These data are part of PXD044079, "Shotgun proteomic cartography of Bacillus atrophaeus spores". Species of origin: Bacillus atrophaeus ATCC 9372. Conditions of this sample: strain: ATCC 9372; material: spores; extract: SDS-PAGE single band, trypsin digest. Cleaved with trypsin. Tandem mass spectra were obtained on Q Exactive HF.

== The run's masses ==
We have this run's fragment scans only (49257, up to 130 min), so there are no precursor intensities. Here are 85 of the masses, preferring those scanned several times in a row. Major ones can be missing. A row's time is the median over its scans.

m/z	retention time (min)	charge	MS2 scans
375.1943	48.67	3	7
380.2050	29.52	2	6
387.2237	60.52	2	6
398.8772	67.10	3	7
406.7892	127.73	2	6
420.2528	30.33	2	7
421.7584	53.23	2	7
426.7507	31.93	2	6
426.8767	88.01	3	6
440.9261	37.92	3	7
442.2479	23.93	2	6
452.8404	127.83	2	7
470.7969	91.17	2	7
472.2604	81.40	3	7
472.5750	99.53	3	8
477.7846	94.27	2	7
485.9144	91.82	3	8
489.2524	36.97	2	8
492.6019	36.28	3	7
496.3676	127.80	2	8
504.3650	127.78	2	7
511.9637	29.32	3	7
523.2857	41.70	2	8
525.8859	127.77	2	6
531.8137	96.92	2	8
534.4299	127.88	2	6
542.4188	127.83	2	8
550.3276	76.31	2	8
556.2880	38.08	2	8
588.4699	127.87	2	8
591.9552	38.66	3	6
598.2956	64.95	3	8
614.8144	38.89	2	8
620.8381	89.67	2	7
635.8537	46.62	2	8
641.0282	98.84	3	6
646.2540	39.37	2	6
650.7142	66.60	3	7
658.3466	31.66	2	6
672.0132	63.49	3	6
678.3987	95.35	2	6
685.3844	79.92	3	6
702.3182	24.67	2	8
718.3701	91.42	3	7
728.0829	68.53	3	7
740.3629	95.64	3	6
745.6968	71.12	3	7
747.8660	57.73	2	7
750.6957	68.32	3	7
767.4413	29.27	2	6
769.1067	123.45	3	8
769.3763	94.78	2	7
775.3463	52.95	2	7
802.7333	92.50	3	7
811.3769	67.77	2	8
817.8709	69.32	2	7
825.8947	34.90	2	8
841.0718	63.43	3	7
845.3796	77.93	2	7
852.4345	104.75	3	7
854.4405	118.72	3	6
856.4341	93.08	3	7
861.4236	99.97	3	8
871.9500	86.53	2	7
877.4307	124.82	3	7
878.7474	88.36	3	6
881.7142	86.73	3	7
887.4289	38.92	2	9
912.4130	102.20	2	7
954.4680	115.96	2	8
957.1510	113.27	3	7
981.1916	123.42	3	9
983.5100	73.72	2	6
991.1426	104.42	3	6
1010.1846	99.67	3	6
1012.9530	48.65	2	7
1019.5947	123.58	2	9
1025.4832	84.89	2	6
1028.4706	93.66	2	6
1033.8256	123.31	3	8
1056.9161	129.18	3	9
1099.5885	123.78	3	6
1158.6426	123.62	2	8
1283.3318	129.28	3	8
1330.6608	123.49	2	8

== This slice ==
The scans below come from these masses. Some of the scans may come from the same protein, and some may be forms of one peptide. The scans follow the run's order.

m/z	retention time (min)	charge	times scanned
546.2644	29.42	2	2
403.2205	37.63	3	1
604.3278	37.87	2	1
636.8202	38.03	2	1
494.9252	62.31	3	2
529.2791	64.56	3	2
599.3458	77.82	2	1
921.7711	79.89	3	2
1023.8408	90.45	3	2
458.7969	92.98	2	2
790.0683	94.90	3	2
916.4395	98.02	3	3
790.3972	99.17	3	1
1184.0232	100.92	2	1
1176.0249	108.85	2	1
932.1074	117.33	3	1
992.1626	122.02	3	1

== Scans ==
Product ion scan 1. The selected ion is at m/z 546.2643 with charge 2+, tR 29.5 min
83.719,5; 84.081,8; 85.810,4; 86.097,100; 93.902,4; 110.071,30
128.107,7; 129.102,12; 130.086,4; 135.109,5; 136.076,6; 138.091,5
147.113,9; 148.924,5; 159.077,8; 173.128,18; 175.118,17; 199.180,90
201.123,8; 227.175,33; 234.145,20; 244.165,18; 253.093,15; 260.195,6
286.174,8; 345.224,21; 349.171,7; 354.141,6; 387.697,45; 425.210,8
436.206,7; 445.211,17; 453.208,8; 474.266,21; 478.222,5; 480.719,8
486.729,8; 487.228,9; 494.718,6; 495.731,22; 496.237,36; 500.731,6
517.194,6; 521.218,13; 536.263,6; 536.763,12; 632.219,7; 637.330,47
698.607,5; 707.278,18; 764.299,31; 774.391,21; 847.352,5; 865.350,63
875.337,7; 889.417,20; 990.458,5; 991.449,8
Proposed peptide: LLTGGEGDDSK, probability 99%
Annotation:
* 86.097 = Imm-L/I
* 199.180 = a2
* 865.350 = y9
* 227.175 = b2
* 764.299 = y8
* 234.145 = y2
* 707.278 = y7
* 521.218 = y5
* 129.102 = y1-H2O
* 147.113 = y1
* 480.719 = y10-H2O^2
* 84.081 = Imm-K-NH3
* 159.077 = internal TG
* 349.171 = y3
* 354.141 = y7^2
* 847.352 = y9-H2O
* 130.086 = y1-NH3
Likely also present: VTDHYEGLR, 2+, precursor 545.27. Ions: y1 175.118, b2 201.123, y3 345.224, b4 453.208, y4 474.266, y5 637.330, y6 774.391, y7 889.417, y8 990.458

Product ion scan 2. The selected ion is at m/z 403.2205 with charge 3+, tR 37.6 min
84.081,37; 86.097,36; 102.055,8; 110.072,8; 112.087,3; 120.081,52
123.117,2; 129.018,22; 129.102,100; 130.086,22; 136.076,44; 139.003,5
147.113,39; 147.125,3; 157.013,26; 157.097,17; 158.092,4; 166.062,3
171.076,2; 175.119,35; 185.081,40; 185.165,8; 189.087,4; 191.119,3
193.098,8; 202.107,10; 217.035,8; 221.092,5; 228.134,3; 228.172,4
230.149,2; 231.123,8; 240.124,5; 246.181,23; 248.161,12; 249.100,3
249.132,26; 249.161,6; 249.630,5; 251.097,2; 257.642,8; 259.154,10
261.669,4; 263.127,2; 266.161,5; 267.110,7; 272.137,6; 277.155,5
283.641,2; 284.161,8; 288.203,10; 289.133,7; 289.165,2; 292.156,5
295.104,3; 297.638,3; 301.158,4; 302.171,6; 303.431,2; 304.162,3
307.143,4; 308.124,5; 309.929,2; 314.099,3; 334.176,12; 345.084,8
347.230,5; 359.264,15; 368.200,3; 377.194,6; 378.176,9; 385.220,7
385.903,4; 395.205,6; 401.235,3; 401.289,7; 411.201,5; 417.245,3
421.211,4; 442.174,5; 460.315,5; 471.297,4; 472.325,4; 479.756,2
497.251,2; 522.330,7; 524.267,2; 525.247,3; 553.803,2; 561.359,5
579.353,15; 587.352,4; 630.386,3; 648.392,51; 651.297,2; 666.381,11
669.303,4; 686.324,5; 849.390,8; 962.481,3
Proposed peptide: KHEFSGYLVK, probability 99%
Annotation:
* 129.102 = y1-H2O
* 120.081 = Imm-F
* 136.076 = Imm-Y
* 147.113 = y1
* 84.081 = Imm-K-NH3
* 86.097 = Imm-L/I
* 249.132 = b2-NH3
* 246.181 = y2
* 130.086 = y1-NH3
* 579.353 = y5
* 359.264 = y3
* 334.176 = internal GYL
* 666.381 = y6
* 378.176 = b3-NH3
* 102.055 = Imm-E
* 110.072 = Imm-H
* 849.390 = b7
* 522.330 = y4
* 377.194 = b3-H2O
* 395.205 = b3
* 308.124 = internal SGY
* 266.161 = b2
* 686.324 = b6
* 669.303 = b6-NH3
* 421.211 = internal SGYL
* 261.669 = y4^2
* 228.172 = y2-H2O
* 962.481 = b8
* 525.247 = b4-NH3
* 524.267 = b4-H2O
* 263.127 = b4-NH3^2
Likely also present: GVSTLVTK, 2+, precursor 402.74. Ions: b2 157.097, y2 248.161, y3 347.230, y4 460.315, y5 561.359, y6 648.392

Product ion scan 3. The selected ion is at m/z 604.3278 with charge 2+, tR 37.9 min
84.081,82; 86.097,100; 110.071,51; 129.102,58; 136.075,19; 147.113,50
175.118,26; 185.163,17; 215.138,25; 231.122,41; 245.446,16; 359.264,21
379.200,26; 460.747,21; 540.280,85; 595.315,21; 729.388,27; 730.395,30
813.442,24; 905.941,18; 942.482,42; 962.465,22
The same neutral mass as scan 2, in a different charge state and at about the same time. Shared peaks include scan 2's b8, y1 and y3.
Proposed peptide: KHEFSGYLVK, probability 99%
Annotation:
* 86.097 = Imm-L/I
* 540.280 = y9^2
* 84.081 = Imm-K-NH3
* 129.102 = y1-H2O
* 110.071 = Imm-H
* 147.113 = y1
* 942.482 = y8
* 813.442 = y7
* 962.465 = b8
* 595.315 = parent-H2O^2
* 359.264 = y3
* 136.075 = Imm-Y

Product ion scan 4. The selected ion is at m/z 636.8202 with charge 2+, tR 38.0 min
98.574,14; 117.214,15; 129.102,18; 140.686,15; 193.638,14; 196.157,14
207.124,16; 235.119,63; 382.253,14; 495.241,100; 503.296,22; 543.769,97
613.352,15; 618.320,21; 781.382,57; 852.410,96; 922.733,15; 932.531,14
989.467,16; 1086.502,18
Proposed peptide: VSPHAYDGALSR, probability 99%
Annotation:
* 495.241 = y9^2
* 543.769 = y10^2
* 852.410 = y8
* 235.119 = internal PH
* 781.382 = y7
* 503.296 = y5
* 618.320 = y6
* 989.467 = y9
* 207.124 = internal PH-CO

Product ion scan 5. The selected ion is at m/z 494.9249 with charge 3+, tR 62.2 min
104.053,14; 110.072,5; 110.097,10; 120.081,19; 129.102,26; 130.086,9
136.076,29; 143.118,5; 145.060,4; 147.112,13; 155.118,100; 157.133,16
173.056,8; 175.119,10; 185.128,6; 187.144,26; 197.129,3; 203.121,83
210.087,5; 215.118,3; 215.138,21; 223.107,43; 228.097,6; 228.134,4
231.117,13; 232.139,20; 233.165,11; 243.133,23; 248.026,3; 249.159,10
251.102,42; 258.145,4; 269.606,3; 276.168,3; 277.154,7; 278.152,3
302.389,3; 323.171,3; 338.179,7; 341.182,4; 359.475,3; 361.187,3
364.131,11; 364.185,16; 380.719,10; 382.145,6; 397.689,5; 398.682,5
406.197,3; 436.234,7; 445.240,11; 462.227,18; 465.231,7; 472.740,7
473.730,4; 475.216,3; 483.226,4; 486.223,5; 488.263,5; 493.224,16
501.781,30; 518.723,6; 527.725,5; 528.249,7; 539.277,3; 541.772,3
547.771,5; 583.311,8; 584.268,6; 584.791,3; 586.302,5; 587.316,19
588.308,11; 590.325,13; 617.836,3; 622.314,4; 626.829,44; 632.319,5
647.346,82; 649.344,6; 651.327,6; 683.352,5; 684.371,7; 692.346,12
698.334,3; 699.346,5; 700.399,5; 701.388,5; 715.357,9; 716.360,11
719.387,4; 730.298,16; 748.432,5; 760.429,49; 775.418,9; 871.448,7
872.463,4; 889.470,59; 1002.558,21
Proposed peptide: VMSYIEIGKTEGR, probability 99%
Annotation:
* 203.121 = a2
* 647.346 = y6
* 889.470 = y8
* 760.429 = y7
* 626.829 = y11^2
* 223.107 = y4-NH3^2
* 251.102 = internal SY
* 501.781 = y9^2
* 136.076 = Imm-Y
* 243.133 = internal IE
* 1002.558 = y9
* 215.138 = internal IE-CO
* 232.139 = y2
* 462.227 = y4
* 364.185 = internal SYI
* 104.053 = Imm-M
* 590.325 = y5
* 231.117 = b2
* 692.346 = y12^2
* 445.240 = y8^2
* 364.131 = internal MSY-H2O
* 249.159 = internal YI-CO
* 380.719 = y7^2
* 175.119 = y1
* 583.311 = y10^2
* 436.234 = y8-H2O^2
* 277.154 = internal YI
* 382.145 = internal MSY
* 683.352 = y12-H2O^2
* 406.197 = internal YIE
* 361.187 = y3

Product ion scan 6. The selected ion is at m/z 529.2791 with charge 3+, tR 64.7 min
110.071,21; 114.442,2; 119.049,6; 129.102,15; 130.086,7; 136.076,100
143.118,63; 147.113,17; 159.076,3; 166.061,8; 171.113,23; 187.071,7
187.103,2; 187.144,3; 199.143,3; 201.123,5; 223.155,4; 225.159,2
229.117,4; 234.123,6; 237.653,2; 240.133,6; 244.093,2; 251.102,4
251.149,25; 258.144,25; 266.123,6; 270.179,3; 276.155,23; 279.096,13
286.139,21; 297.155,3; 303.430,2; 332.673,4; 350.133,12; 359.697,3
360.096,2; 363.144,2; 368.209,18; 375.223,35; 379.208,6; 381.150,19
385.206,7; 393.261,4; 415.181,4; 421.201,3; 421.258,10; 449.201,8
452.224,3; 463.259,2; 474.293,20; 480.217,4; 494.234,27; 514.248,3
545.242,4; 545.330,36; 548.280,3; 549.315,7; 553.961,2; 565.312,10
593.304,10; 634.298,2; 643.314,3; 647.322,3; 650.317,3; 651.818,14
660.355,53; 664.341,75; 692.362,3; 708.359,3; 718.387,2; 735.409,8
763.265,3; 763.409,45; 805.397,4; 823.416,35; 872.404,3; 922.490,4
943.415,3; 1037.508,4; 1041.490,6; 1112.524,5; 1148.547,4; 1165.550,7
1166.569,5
Proposed peptide: AVIHQDVYDAVVEK, probability 99%
Annotation:
* 136.076 = Imm-Y
* 664.341 = b6
* 143.118 = a2
* 660.355 = y6
* 763.409 = b7
* 545.330 = y5
* 823.416 = y7
* 375.223 = y3
* 494.234 = internal IHQD
* 258.144 = y2-H2O
* 251.149 = internal IH
* 276.155 = y2
* 171.113 = b2
* 110.071 = Imm-H
* 286.139 = internal DAV
* 474.293 = y4
* 381.150 = internal HQD
* 147.113 = y1
* 129.102 = y1-H2O
* 651.818 = y11^2
* 279.096 = internal YD
* 350.133 = internal YDA
* 421.258 = b4
* 449.201 = internal VYDA
* 735.409 = a7
* 385.206 = internal DAVV
* 549.315 = b5
* 130.086 = y1-NH3
* 187.071 = internal DA
* 1041.490 = b9
* 379.208 = internal IHQ
* 266.123 = internal HQ
* 201.123 = internal VE-CO
* 1112.524 = b10
* 1037.508 = y9
* 229.117 = internal VE
* 1148.547 = y10-NH3
* 223.155 = internal IH-CO
* 393.261 = a4
* 332.673 = b6^2
* 480.217 = internal HQDV
* 251.102 = internal YD-CO
* 805.397 = y7-H2O
* 922.490 = y8
* 159.076 = internal DA-CO
* 708.359 = y12^2
* 199.143 = internal VV
* 270.179 = internal AVV
* 647.322 = b6-NH3
* 643.314 = y11-NH3^2
* 244.093 = internal QD
* 237.653 = y4^2

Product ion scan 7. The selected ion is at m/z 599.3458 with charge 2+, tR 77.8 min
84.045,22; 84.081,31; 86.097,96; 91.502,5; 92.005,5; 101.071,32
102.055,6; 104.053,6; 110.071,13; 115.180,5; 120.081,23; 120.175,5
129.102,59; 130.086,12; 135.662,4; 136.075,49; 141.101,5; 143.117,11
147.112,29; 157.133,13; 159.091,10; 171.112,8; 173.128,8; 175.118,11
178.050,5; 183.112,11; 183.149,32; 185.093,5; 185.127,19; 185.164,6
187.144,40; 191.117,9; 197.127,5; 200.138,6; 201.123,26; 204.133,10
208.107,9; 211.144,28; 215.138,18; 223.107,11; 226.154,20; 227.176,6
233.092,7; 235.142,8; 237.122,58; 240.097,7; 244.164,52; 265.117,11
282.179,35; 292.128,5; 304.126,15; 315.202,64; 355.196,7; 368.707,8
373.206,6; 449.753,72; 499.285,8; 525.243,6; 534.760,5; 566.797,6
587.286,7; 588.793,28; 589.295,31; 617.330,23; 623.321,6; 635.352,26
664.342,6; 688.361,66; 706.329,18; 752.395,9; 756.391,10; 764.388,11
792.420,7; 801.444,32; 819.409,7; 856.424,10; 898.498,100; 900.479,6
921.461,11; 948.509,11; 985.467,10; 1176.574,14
Proposed peptide: LSVPLAGGENIK, probability 99%
Annotation:
* 898.498 = y9
* 86.097 = Imm-L/I
* 449.753 = y9^2
* 688.361 = y7
* 129.102 = y1-H2O
* 282.179 = b3-H2O
* 801.444 = y8
* 84.081 = Imm-K-NH3
* 147.112 = y1
* 201.123 = b2
* 617.330 = y6
* 84.045 = Imm-E-H2O
* 130.086 = y1-NH3
* 921.461 = b10-NH3
* 183.112 = b2-H2O
* 173.128 = a2
* 499.285 = y10^2
* 102.055 = Imm-E

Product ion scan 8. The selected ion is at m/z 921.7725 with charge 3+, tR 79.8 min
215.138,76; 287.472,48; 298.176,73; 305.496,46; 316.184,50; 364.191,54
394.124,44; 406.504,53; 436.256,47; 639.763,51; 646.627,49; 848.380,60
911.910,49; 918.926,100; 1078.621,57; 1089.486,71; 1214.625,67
Proposed peptide: TLTVGNPEDPNTYM(ox)GPVIHQASYDK, probability 90%
Annotation:
* 918.926 = y16^2
* 215.138 = b2
* 298.176 = b3-H2O
* 1089.486 = y19^2
* 1214.625 = y11
* 848.380 = y7
* 316.184 = b3

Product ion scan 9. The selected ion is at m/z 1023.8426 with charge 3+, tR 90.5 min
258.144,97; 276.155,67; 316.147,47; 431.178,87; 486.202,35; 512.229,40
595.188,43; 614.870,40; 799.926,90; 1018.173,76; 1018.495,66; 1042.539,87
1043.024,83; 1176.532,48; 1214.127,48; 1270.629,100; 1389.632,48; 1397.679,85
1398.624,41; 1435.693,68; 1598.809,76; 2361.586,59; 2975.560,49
Proposed peptide: SLDDVNTQLGQHYPLVINGERVETDEK, probability 90%
Annotation:
* 1270.629 = y22^2
* 258.144 = y2-H2O
* 799.926 = y14^2
* 1042.539 = y18^2
* 431.178 = b4
* 1397.679 = b25^2
* 1598.809 = y14
* 1018.173 = parent-NH3^3
* 276.155 = y2
* 1176.532 = y10
* 316.147 = b3
* 512.229 = b5-H2O

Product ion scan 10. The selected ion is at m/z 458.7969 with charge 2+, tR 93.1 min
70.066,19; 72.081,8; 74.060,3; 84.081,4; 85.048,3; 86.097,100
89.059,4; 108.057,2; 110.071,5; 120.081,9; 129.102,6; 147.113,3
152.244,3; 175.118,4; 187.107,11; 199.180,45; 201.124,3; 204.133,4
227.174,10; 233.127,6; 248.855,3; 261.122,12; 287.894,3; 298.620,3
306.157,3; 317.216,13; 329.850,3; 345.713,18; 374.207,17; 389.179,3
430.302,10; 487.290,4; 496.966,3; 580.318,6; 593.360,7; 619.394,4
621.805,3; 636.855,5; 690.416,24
Proposed peptide: IIPYLLGK, probability 99%
Annotation:
* 86.097 = Imm-L/I
* 199.180 = a2
* 690.416 = y6
* 70.066 = Imm-P
* 345.713 = y6^2
* 374.207 = internal IPY
* 317.216 = y3
* 261.122 = internal PY
* 187.107 = y2-NH3
* 430.302 = y4
* 227.174 = b2
* 593.360 = y5
* 129.102 = y1-H2O
* 233.127 = internal PY-CO
* 84.081 = Imm-K-NH3
* 487.290 = b4
* 204.133 = y2
* 147.113 = y1

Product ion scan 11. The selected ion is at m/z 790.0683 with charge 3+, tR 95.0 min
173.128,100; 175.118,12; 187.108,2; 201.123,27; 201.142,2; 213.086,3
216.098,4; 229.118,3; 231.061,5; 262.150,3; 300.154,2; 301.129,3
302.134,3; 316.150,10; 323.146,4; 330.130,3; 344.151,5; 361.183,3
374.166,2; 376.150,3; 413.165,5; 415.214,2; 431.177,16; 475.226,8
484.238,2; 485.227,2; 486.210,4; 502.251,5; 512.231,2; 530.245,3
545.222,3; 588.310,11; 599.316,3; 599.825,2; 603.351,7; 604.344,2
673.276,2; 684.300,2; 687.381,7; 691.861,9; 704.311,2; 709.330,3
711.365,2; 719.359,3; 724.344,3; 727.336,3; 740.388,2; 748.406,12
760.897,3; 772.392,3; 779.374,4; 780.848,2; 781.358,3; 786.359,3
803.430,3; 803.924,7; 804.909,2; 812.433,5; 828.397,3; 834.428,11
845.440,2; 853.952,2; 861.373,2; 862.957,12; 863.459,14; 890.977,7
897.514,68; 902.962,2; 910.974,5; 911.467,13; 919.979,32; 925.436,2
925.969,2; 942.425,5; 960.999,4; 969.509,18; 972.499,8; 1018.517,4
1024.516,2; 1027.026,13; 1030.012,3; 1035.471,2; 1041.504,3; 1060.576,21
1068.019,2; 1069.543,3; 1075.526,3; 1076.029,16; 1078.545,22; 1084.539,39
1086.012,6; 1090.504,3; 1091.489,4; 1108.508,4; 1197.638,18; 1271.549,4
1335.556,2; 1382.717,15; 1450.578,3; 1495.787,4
Against scan 9, the neutral mass is about 701.32 Da lighter. Shared peaks include that scan's b3 and b4. Moved by the same mass, divided by the ion's charge: that scan's y22^2 to 919.979 (y16^2 here).
Proposed peptide: SLDDVNTQLGQHYPLVINGER, probability 99%
Annotation:
* 173.128 = a2
* 897.514 = y8
* 1084.539 = y19^2
* 919.979 = y16^2
* 201.123 = b2
* 1060.576 = y9
* 969.509 = y17^2
* 1197.638 = y10
* 1076.029 = y19-NH3^2
* 431.177 = b4
* 1382.717 = y12
* 863.459 = y15^2 13C
* 911.467 = y16-NH3^2
* 1027.026 = y18^2
* 748.406 = y13^2
* 175.118 = y1
* 862.957 = y15^2
* 588.310 = y5
* 316.150 = b3
* 691.861 = y12^2
* 475.226 = y4
* 803.924 = y14-NH3^2
* 687.381 = y6
* 502.251 = a5
* 910.974 = y16-H2O^2
* 413.165 = b4-H2O
* 231.061 = internal DD
* 812.433 = y14^2
* 960.999 = y17-NH3^2
* 1495.787 = y13
* 216.098 = internal NT
* 1018.517 = y18-NH3^2
* 323.146 = internal GQH
* 486.210 = internal GQHY
* 361.183 = y3
* 1075.526 = y19-H2O^2
* 803.430 = y14-H2O^2
* 599.316 = y10^2
* 330.130 = internal DDV
* 530.245 = b5
* 229.118 = internal LD
* 301.129 = internal HY
* 853.952 = y15-H2O^2
* 512.231 = b5-H2O
* 1024.516 = b19-NH3^2

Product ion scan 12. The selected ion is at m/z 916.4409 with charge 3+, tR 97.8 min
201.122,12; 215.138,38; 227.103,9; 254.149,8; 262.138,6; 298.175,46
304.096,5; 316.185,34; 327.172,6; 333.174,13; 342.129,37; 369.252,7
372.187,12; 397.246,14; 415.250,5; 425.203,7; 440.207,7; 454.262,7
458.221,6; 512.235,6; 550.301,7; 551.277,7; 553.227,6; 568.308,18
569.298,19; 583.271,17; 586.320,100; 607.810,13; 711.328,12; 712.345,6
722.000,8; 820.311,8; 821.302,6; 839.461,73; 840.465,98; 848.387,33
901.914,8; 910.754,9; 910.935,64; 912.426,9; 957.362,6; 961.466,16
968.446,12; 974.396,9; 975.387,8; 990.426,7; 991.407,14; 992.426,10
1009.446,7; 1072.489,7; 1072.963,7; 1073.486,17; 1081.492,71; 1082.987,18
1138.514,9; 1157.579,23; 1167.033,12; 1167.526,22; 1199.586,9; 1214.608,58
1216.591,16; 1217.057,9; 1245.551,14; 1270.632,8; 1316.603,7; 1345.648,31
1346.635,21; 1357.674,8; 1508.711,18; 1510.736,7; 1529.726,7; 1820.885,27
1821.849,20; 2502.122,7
Relative to scan 8, this peptide measures about 15.99 Da lighter. Recurring here: that scan's b2, b3, y7 and y11. Moved by the same mass, divided by the ion's charge: scan 8's y16^2 to 910.935, y19^2 to 1081.492.
Proposed peptide: TLTVGNPEDPNTYMGPVIHQASYDK, probability 99%
Annotation:
* 586.320 = b6
* 1081.492 = y19^2
* 910.935 = y16^2
* 1214.608 = y11
* 298.175 = b3-H2O
* 215.138 = b2
* 342.129 = internal PED
* 316.185 = b3
* 848.387 = y7
* 1345.648 = y12
* 1820.885 = y16
* 1157.579 = y10
* 1167.526 = y21^2 13C
* 569.298 = b6-NH3
* 1508.711 = y13
* 568.308 = b6-H2O
* 583.271 = y5
* 961.466 = y8
* 397.246 = b4-H2O
* 607.810 = y11^2
* 201.122 = internal TV
* 1167.033 = y21^2
* 711.328 = y6
* 372.187 = internal TVGN
* 968.446 = y17^2
* 1138.514 = y20^2
* 227.103 = internal PE
* 910.754 = parent-NH3^3
* 901.914 = y16-H2O^2
* 254.149 = internal GPV
* 1072.489 = y19-H2O^2
* 454.262 = b5-H2O
* 1072.963 = y19-NH3^2
* 425.203 = y3
* 262.138 = y2
* 512.235 = y4
* 553.227 = internal PEDPN
* 415.250 = b4

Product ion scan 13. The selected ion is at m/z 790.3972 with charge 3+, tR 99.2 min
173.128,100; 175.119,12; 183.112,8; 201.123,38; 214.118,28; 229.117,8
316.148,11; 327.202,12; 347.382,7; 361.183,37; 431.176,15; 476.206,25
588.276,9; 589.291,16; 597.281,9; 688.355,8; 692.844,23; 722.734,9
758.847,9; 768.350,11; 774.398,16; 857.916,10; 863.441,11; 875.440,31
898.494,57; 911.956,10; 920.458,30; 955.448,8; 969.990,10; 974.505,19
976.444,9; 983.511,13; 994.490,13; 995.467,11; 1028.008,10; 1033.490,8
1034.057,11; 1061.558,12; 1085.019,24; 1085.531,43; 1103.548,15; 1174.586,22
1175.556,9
Compared with scan 11, this peptide measures about 0.99 Da heavier. Shared peaks include that scan's b2, b3, b4, y1 and y3. Shifted by that mass: scan 11's y4 to 476.206, y5 to 589.291, y6 to 688.355, y8 to 898.494, y9 to 1061.558.
Proposed peptide: SLDDVNTQLGQHYPLVIN(deam)GER, probability 99%
Annotation:
* 173.128 = a2
* 898.494 = y8
* 201.123 = b2
* 361.183 = y3
* 920.458 = y16^2
* 214.118 = internal VN
* 476.206 = y4
* 1085.019 = y19^2
* 589.291 = y5
* 431.176 = b4
* 175.119 = y1
* 1061.558 = y9
* 863.441 = y15^2
* 316.148 = b3
* 911.956 = y16-NH3^2
* 969.990 = y17^2
* 688.355 = y6
* 1033.490 = b19^2
* 229.117 = internal LD
* 183.112 = b2-H2O

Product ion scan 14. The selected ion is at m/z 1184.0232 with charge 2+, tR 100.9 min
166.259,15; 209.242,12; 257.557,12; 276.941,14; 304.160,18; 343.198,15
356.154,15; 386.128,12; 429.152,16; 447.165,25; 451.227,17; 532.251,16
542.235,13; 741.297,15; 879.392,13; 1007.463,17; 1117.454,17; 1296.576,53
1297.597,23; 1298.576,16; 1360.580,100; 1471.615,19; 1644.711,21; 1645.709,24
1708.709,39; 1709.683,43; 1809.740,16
Proposed peptide: GC(cam)TGAIVGYQPFGGFNM(ox)SGTDSK, probability 60%
Annotation:
* 1360.580 = y13
* 1296.576 = y13-CH4SO
* 1708.709 = y16
* 447.165 = b5
* 1645.709 = y16-CH4SO 13C
* 1644.711 = y16-CH4SO
* 1471.615 = y14-NH3
* 1007.463 = b10
* 429.152 = b5-H2O
* 343.198 = internal TGAI
* 741.297 = y7
* 879.392 = b9
* 542.235 = b6-H2O

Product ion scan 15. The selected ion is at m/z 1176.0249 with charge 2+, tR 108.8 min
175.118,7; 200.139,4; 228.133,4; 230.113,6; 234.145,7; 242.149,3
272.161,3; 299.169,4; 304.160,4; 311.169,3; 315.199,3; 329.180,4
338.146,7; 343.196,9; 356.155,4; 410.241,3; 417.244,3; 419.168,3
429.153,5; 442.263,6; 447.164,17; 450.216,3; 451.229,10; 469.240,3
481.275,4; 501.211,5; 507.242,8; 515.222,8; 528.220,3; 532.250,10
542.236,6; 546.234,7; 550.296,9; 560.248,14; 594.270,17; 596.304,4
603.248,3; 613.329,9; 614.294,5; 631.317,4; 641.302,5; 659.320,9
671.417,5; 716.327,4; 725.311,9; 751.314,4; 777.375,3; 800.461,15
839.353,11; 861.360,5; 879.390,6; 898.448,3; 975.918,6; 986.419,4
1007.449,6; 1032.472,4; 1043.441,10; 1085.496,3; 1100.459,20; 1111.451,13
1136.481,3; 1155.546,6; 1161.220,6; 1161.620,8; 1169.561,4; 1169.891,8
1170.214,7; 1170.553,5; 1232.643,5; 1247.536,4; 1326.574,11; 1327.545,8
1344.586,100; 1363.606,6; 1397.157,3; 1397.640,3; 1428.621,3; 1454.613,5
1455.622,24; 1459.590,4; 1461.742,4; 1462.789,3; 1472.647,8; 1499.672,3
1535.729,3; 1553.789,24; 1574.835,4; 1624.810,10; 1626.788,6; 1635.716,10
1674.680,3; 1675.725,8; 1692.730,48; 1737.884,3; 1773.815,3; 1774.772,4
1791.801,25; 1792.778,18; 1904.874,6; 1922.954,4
Proposed peptide: GC(cam)TGAIVGYQPFGGFNMSGTDSK, probability 99%
Annotation:
* 1344.586 = y13
* 1692.730 = y16
* 1791.801 = y17
* 1455.622 = y14-NH3
* 1100.459 = y11
* 594.270 = y6
* 447.164 = b5
* 560.248 = b6
* 839.353 = y8
* 1326.574 = y13-H2O
* 1043.441 = y10
* 1635.716 = y15
* 532.250 = a6
* 659.320 = b7
* 725.311 = y7
* 343.196 = internal TGAI
* 507.242 = y5
* 1472.647 = y14
* 1327.545 = y13-NH3
* 1675.725 = y16-NH3
* 234.145 = y2
* 542.236 = b6-H2O
* 1007.449 = b10
* 879.390 = b9
* 1904.874 = y18
* 230.113 = internal TGA
* 429.153 = b5-H2O
* 1454.613 = y14-H2O
* 641.302 = b7-H2O
* 1247.536 = y12
* 631.317 = a7
* 986.419 = y9
* 716.327 = b8
* 1774.772 = y17-NH3
* 419.168 = a5
* 242.149 = internal GAI
* 450.216 = y4
* 1773.815 = y17-H2O

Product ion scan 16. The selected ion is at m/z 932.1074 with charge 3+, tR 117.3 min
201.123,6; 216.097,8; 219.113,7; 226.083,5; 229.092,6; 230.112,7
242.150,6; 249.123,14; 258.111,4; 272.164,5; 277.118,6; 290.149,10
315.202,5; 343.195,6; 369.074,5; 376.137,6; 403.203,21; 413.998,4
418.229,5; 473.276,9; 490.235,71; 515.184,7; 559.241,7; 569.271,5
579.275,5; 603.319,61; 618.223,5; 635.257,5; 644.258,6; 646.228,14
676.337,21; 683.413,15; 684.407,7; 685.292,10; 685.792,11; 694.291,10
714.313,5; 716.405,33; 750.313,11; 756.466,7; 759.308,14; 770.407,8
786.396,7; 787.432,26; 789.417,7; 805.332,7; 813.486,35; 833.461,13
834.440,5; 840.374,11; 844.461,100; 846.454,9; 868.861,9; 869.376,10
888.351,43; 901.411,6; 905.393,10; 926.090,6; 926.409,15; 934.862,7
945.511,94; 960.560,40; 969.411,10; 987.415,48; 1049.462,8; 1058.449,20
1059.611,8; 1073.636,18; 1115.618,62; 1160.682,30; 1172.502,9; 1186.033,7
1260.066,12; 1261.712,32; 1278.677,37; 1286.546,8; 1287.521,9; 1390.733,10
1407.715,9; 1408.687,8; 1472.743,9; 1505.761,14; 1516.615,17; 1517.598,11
Proposed peptide: DFDHMLEVANNTEYGLTGALLSNNR, probability 99%
Annotation:
* 844.461 = y8
* 945.511 = y9
* 490.235 = y4
* 1115.618 = y11
* 603.319 = y5
* 987.415 = b8
* 888.351 = b7
* 1278.677 = y12
* 716.405 = y6
* 787.432 = y7
* 403.203 = y3
* 1058.449 = b9
* 1516.615 = b13
* 646.228 = b5
* 759.308 = b6
* 750.313 = b13-NH3^2
* 685.792 = b12-NH3^2
* 685.292 = b12-H2O^2
* 694.291 = b12^2
* 969.411 = b8-H2O
* 1172.502 = b10
* 868.861 = b15^2
* 1407.715 = y13
* 216.097 = internal NT
* 1286.546 = b11
* 770.407 = y7-NH3
* 515.184 = b4
* 230.112 = internal TGA
* 926.090 = parent-H2O^3
* 242.150 = internal GAL
* 201.123 = internal LS
* 229.092 = internal NN
* 343.195 = internal LTGA
* 635.257 = b11-NH3^2

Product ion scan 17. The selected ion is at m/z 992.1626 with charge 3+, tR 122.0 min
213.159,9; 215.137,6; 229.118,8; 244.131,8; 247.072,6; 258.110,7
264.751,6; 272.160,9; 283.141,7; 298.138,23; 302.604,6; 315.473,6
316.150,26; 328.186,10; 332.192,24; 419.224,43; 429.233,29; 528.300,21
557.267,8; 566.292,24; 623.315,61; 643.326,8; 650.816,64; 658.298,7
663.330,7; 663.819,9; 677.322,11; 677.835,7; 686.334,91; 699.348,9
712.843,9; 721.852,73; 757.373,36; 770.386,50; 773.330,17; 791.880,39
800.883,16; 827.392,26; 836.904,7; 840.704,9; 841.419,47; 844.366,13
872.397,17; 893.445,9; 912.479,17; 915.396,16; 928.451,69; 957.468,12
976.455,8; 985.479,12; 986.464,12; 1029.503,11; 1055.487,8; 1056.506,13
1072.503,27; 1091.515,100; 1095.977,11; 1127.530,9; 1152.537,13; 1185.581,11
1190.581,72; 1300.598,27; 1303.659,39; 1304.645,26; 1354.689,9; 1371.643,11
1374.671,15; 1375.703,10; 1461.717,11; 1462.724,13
Proposed peptide: DTVLVDKDADLDAAASAIVYSAFGFSGQK, probability 99%
Annotation:
* 1091.515 = y10
* 686.334 = b13^2
* 721.852 = b14^2
* 1190.581 = y11
* 928.451 = y9
* 650.816 = b12^2
* 623.315 = y6
* 770.386 = y7
* 841.419 = y8
* 419.224 = y4
* 1303.659 = y12
* 791.880 = b16-H2O^2
* 757.373 = b15^2
* 429.233 = b4
* 1072.503 = b10
* 827.392 = b17-H2O^2
* 316.150 = b3
* 332.192 = y3
* 566.292 = y5
* 298.138 = b3-H2O
* 528.300 = b5
* 800.883 = b16^2
* 1462.724 = y14 13C
* 1461.717 = y14
* 1371.643 = b13
* 1185.581 = b11
* 677.322 = b13-H2O^2
* 328.186 = internal LVD
* 712.843 = b14-H2O^2
* 272.160 = internal SAI
* 213.159 = internal VL
* 229.118 = internal DL
* 643.326 = b6
* 244.131 = internal DK
* 1055.487 = b10-NH3
* 258.110 = internal DAA

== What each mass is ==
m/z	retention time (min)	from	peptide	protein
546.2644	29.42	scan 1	LLTGGEGDDSK	rocA
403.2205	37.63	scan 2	KHEFSGYLVK	rocA
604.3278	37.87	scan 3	KHEFSGYLVK	rocA
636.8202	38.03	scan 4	VSPHAYDGALSR	Enolase superfamily enzyme (A0ABM5LUH9)
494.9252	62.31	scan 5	VMSYIEIGKTEGR	rocA
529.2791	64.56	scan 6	AVIHQDVYDAVVEK	rocA
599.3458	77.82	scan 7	LSVPLAGGENIK	Enolase superfamily enzyme (A0ABM5LUH9)
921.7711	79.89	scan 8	TLTVGNPEDPNTYM(ox)GPVIHQASYDK	rocA
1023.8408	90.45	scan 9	SLDDVNTQLGQHYPLVINGERVETDEK	rocA
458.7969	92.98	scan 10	IIPYLLGK	Enolase superfamily enzyme (A0ABM5LUH9)
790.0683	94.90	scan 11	SLDDVNTQLGQHYPLVINGER	rocA
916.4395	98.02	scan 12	TLTVGNPEDPNTYMGPVIHQASYDK	rocA
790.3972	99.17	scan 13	SLDDVNTQLGQHYPLVIN(deam)GER	rocA
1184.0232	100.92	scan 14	GC(cam)TGAIVGYQPFGGFNM(ox)SGTDSK (uncertain)	rocA, if the peptide is right
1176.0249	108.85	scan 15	GC(cam)TGAIVGYQPFGGFNMSGTDSK	rocA
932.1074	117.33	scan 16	DFDHMLEVANNTEYGLTGALLSNNR	rocA
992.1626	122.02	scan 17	DTVLVDKDADLDAAASAIVYSAFGFSGQK	rocA

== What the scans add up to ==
- Scans 1, 2, 3, 5, 6, 8, 9, 11, 12, 13, 15, 16 and 17: 10 peptides of 1-pyrroline-5-carboxylate dehydrogenase (rocA, A0ABM5LUC8). These scans cover residues 25-51, 112-121, 291-319, 326-339, 346-394, 429-453 and 473-495 of its 515 residues. Scan 14 may belong here too.
- Scans 4, 7 and 10: 3 peptides of Enolase superfamily enzyme (BATR1942_03120, A0ABM5LUH9). These scans cover residues 63-70, 232-243 and 287-298 of its 371 residues.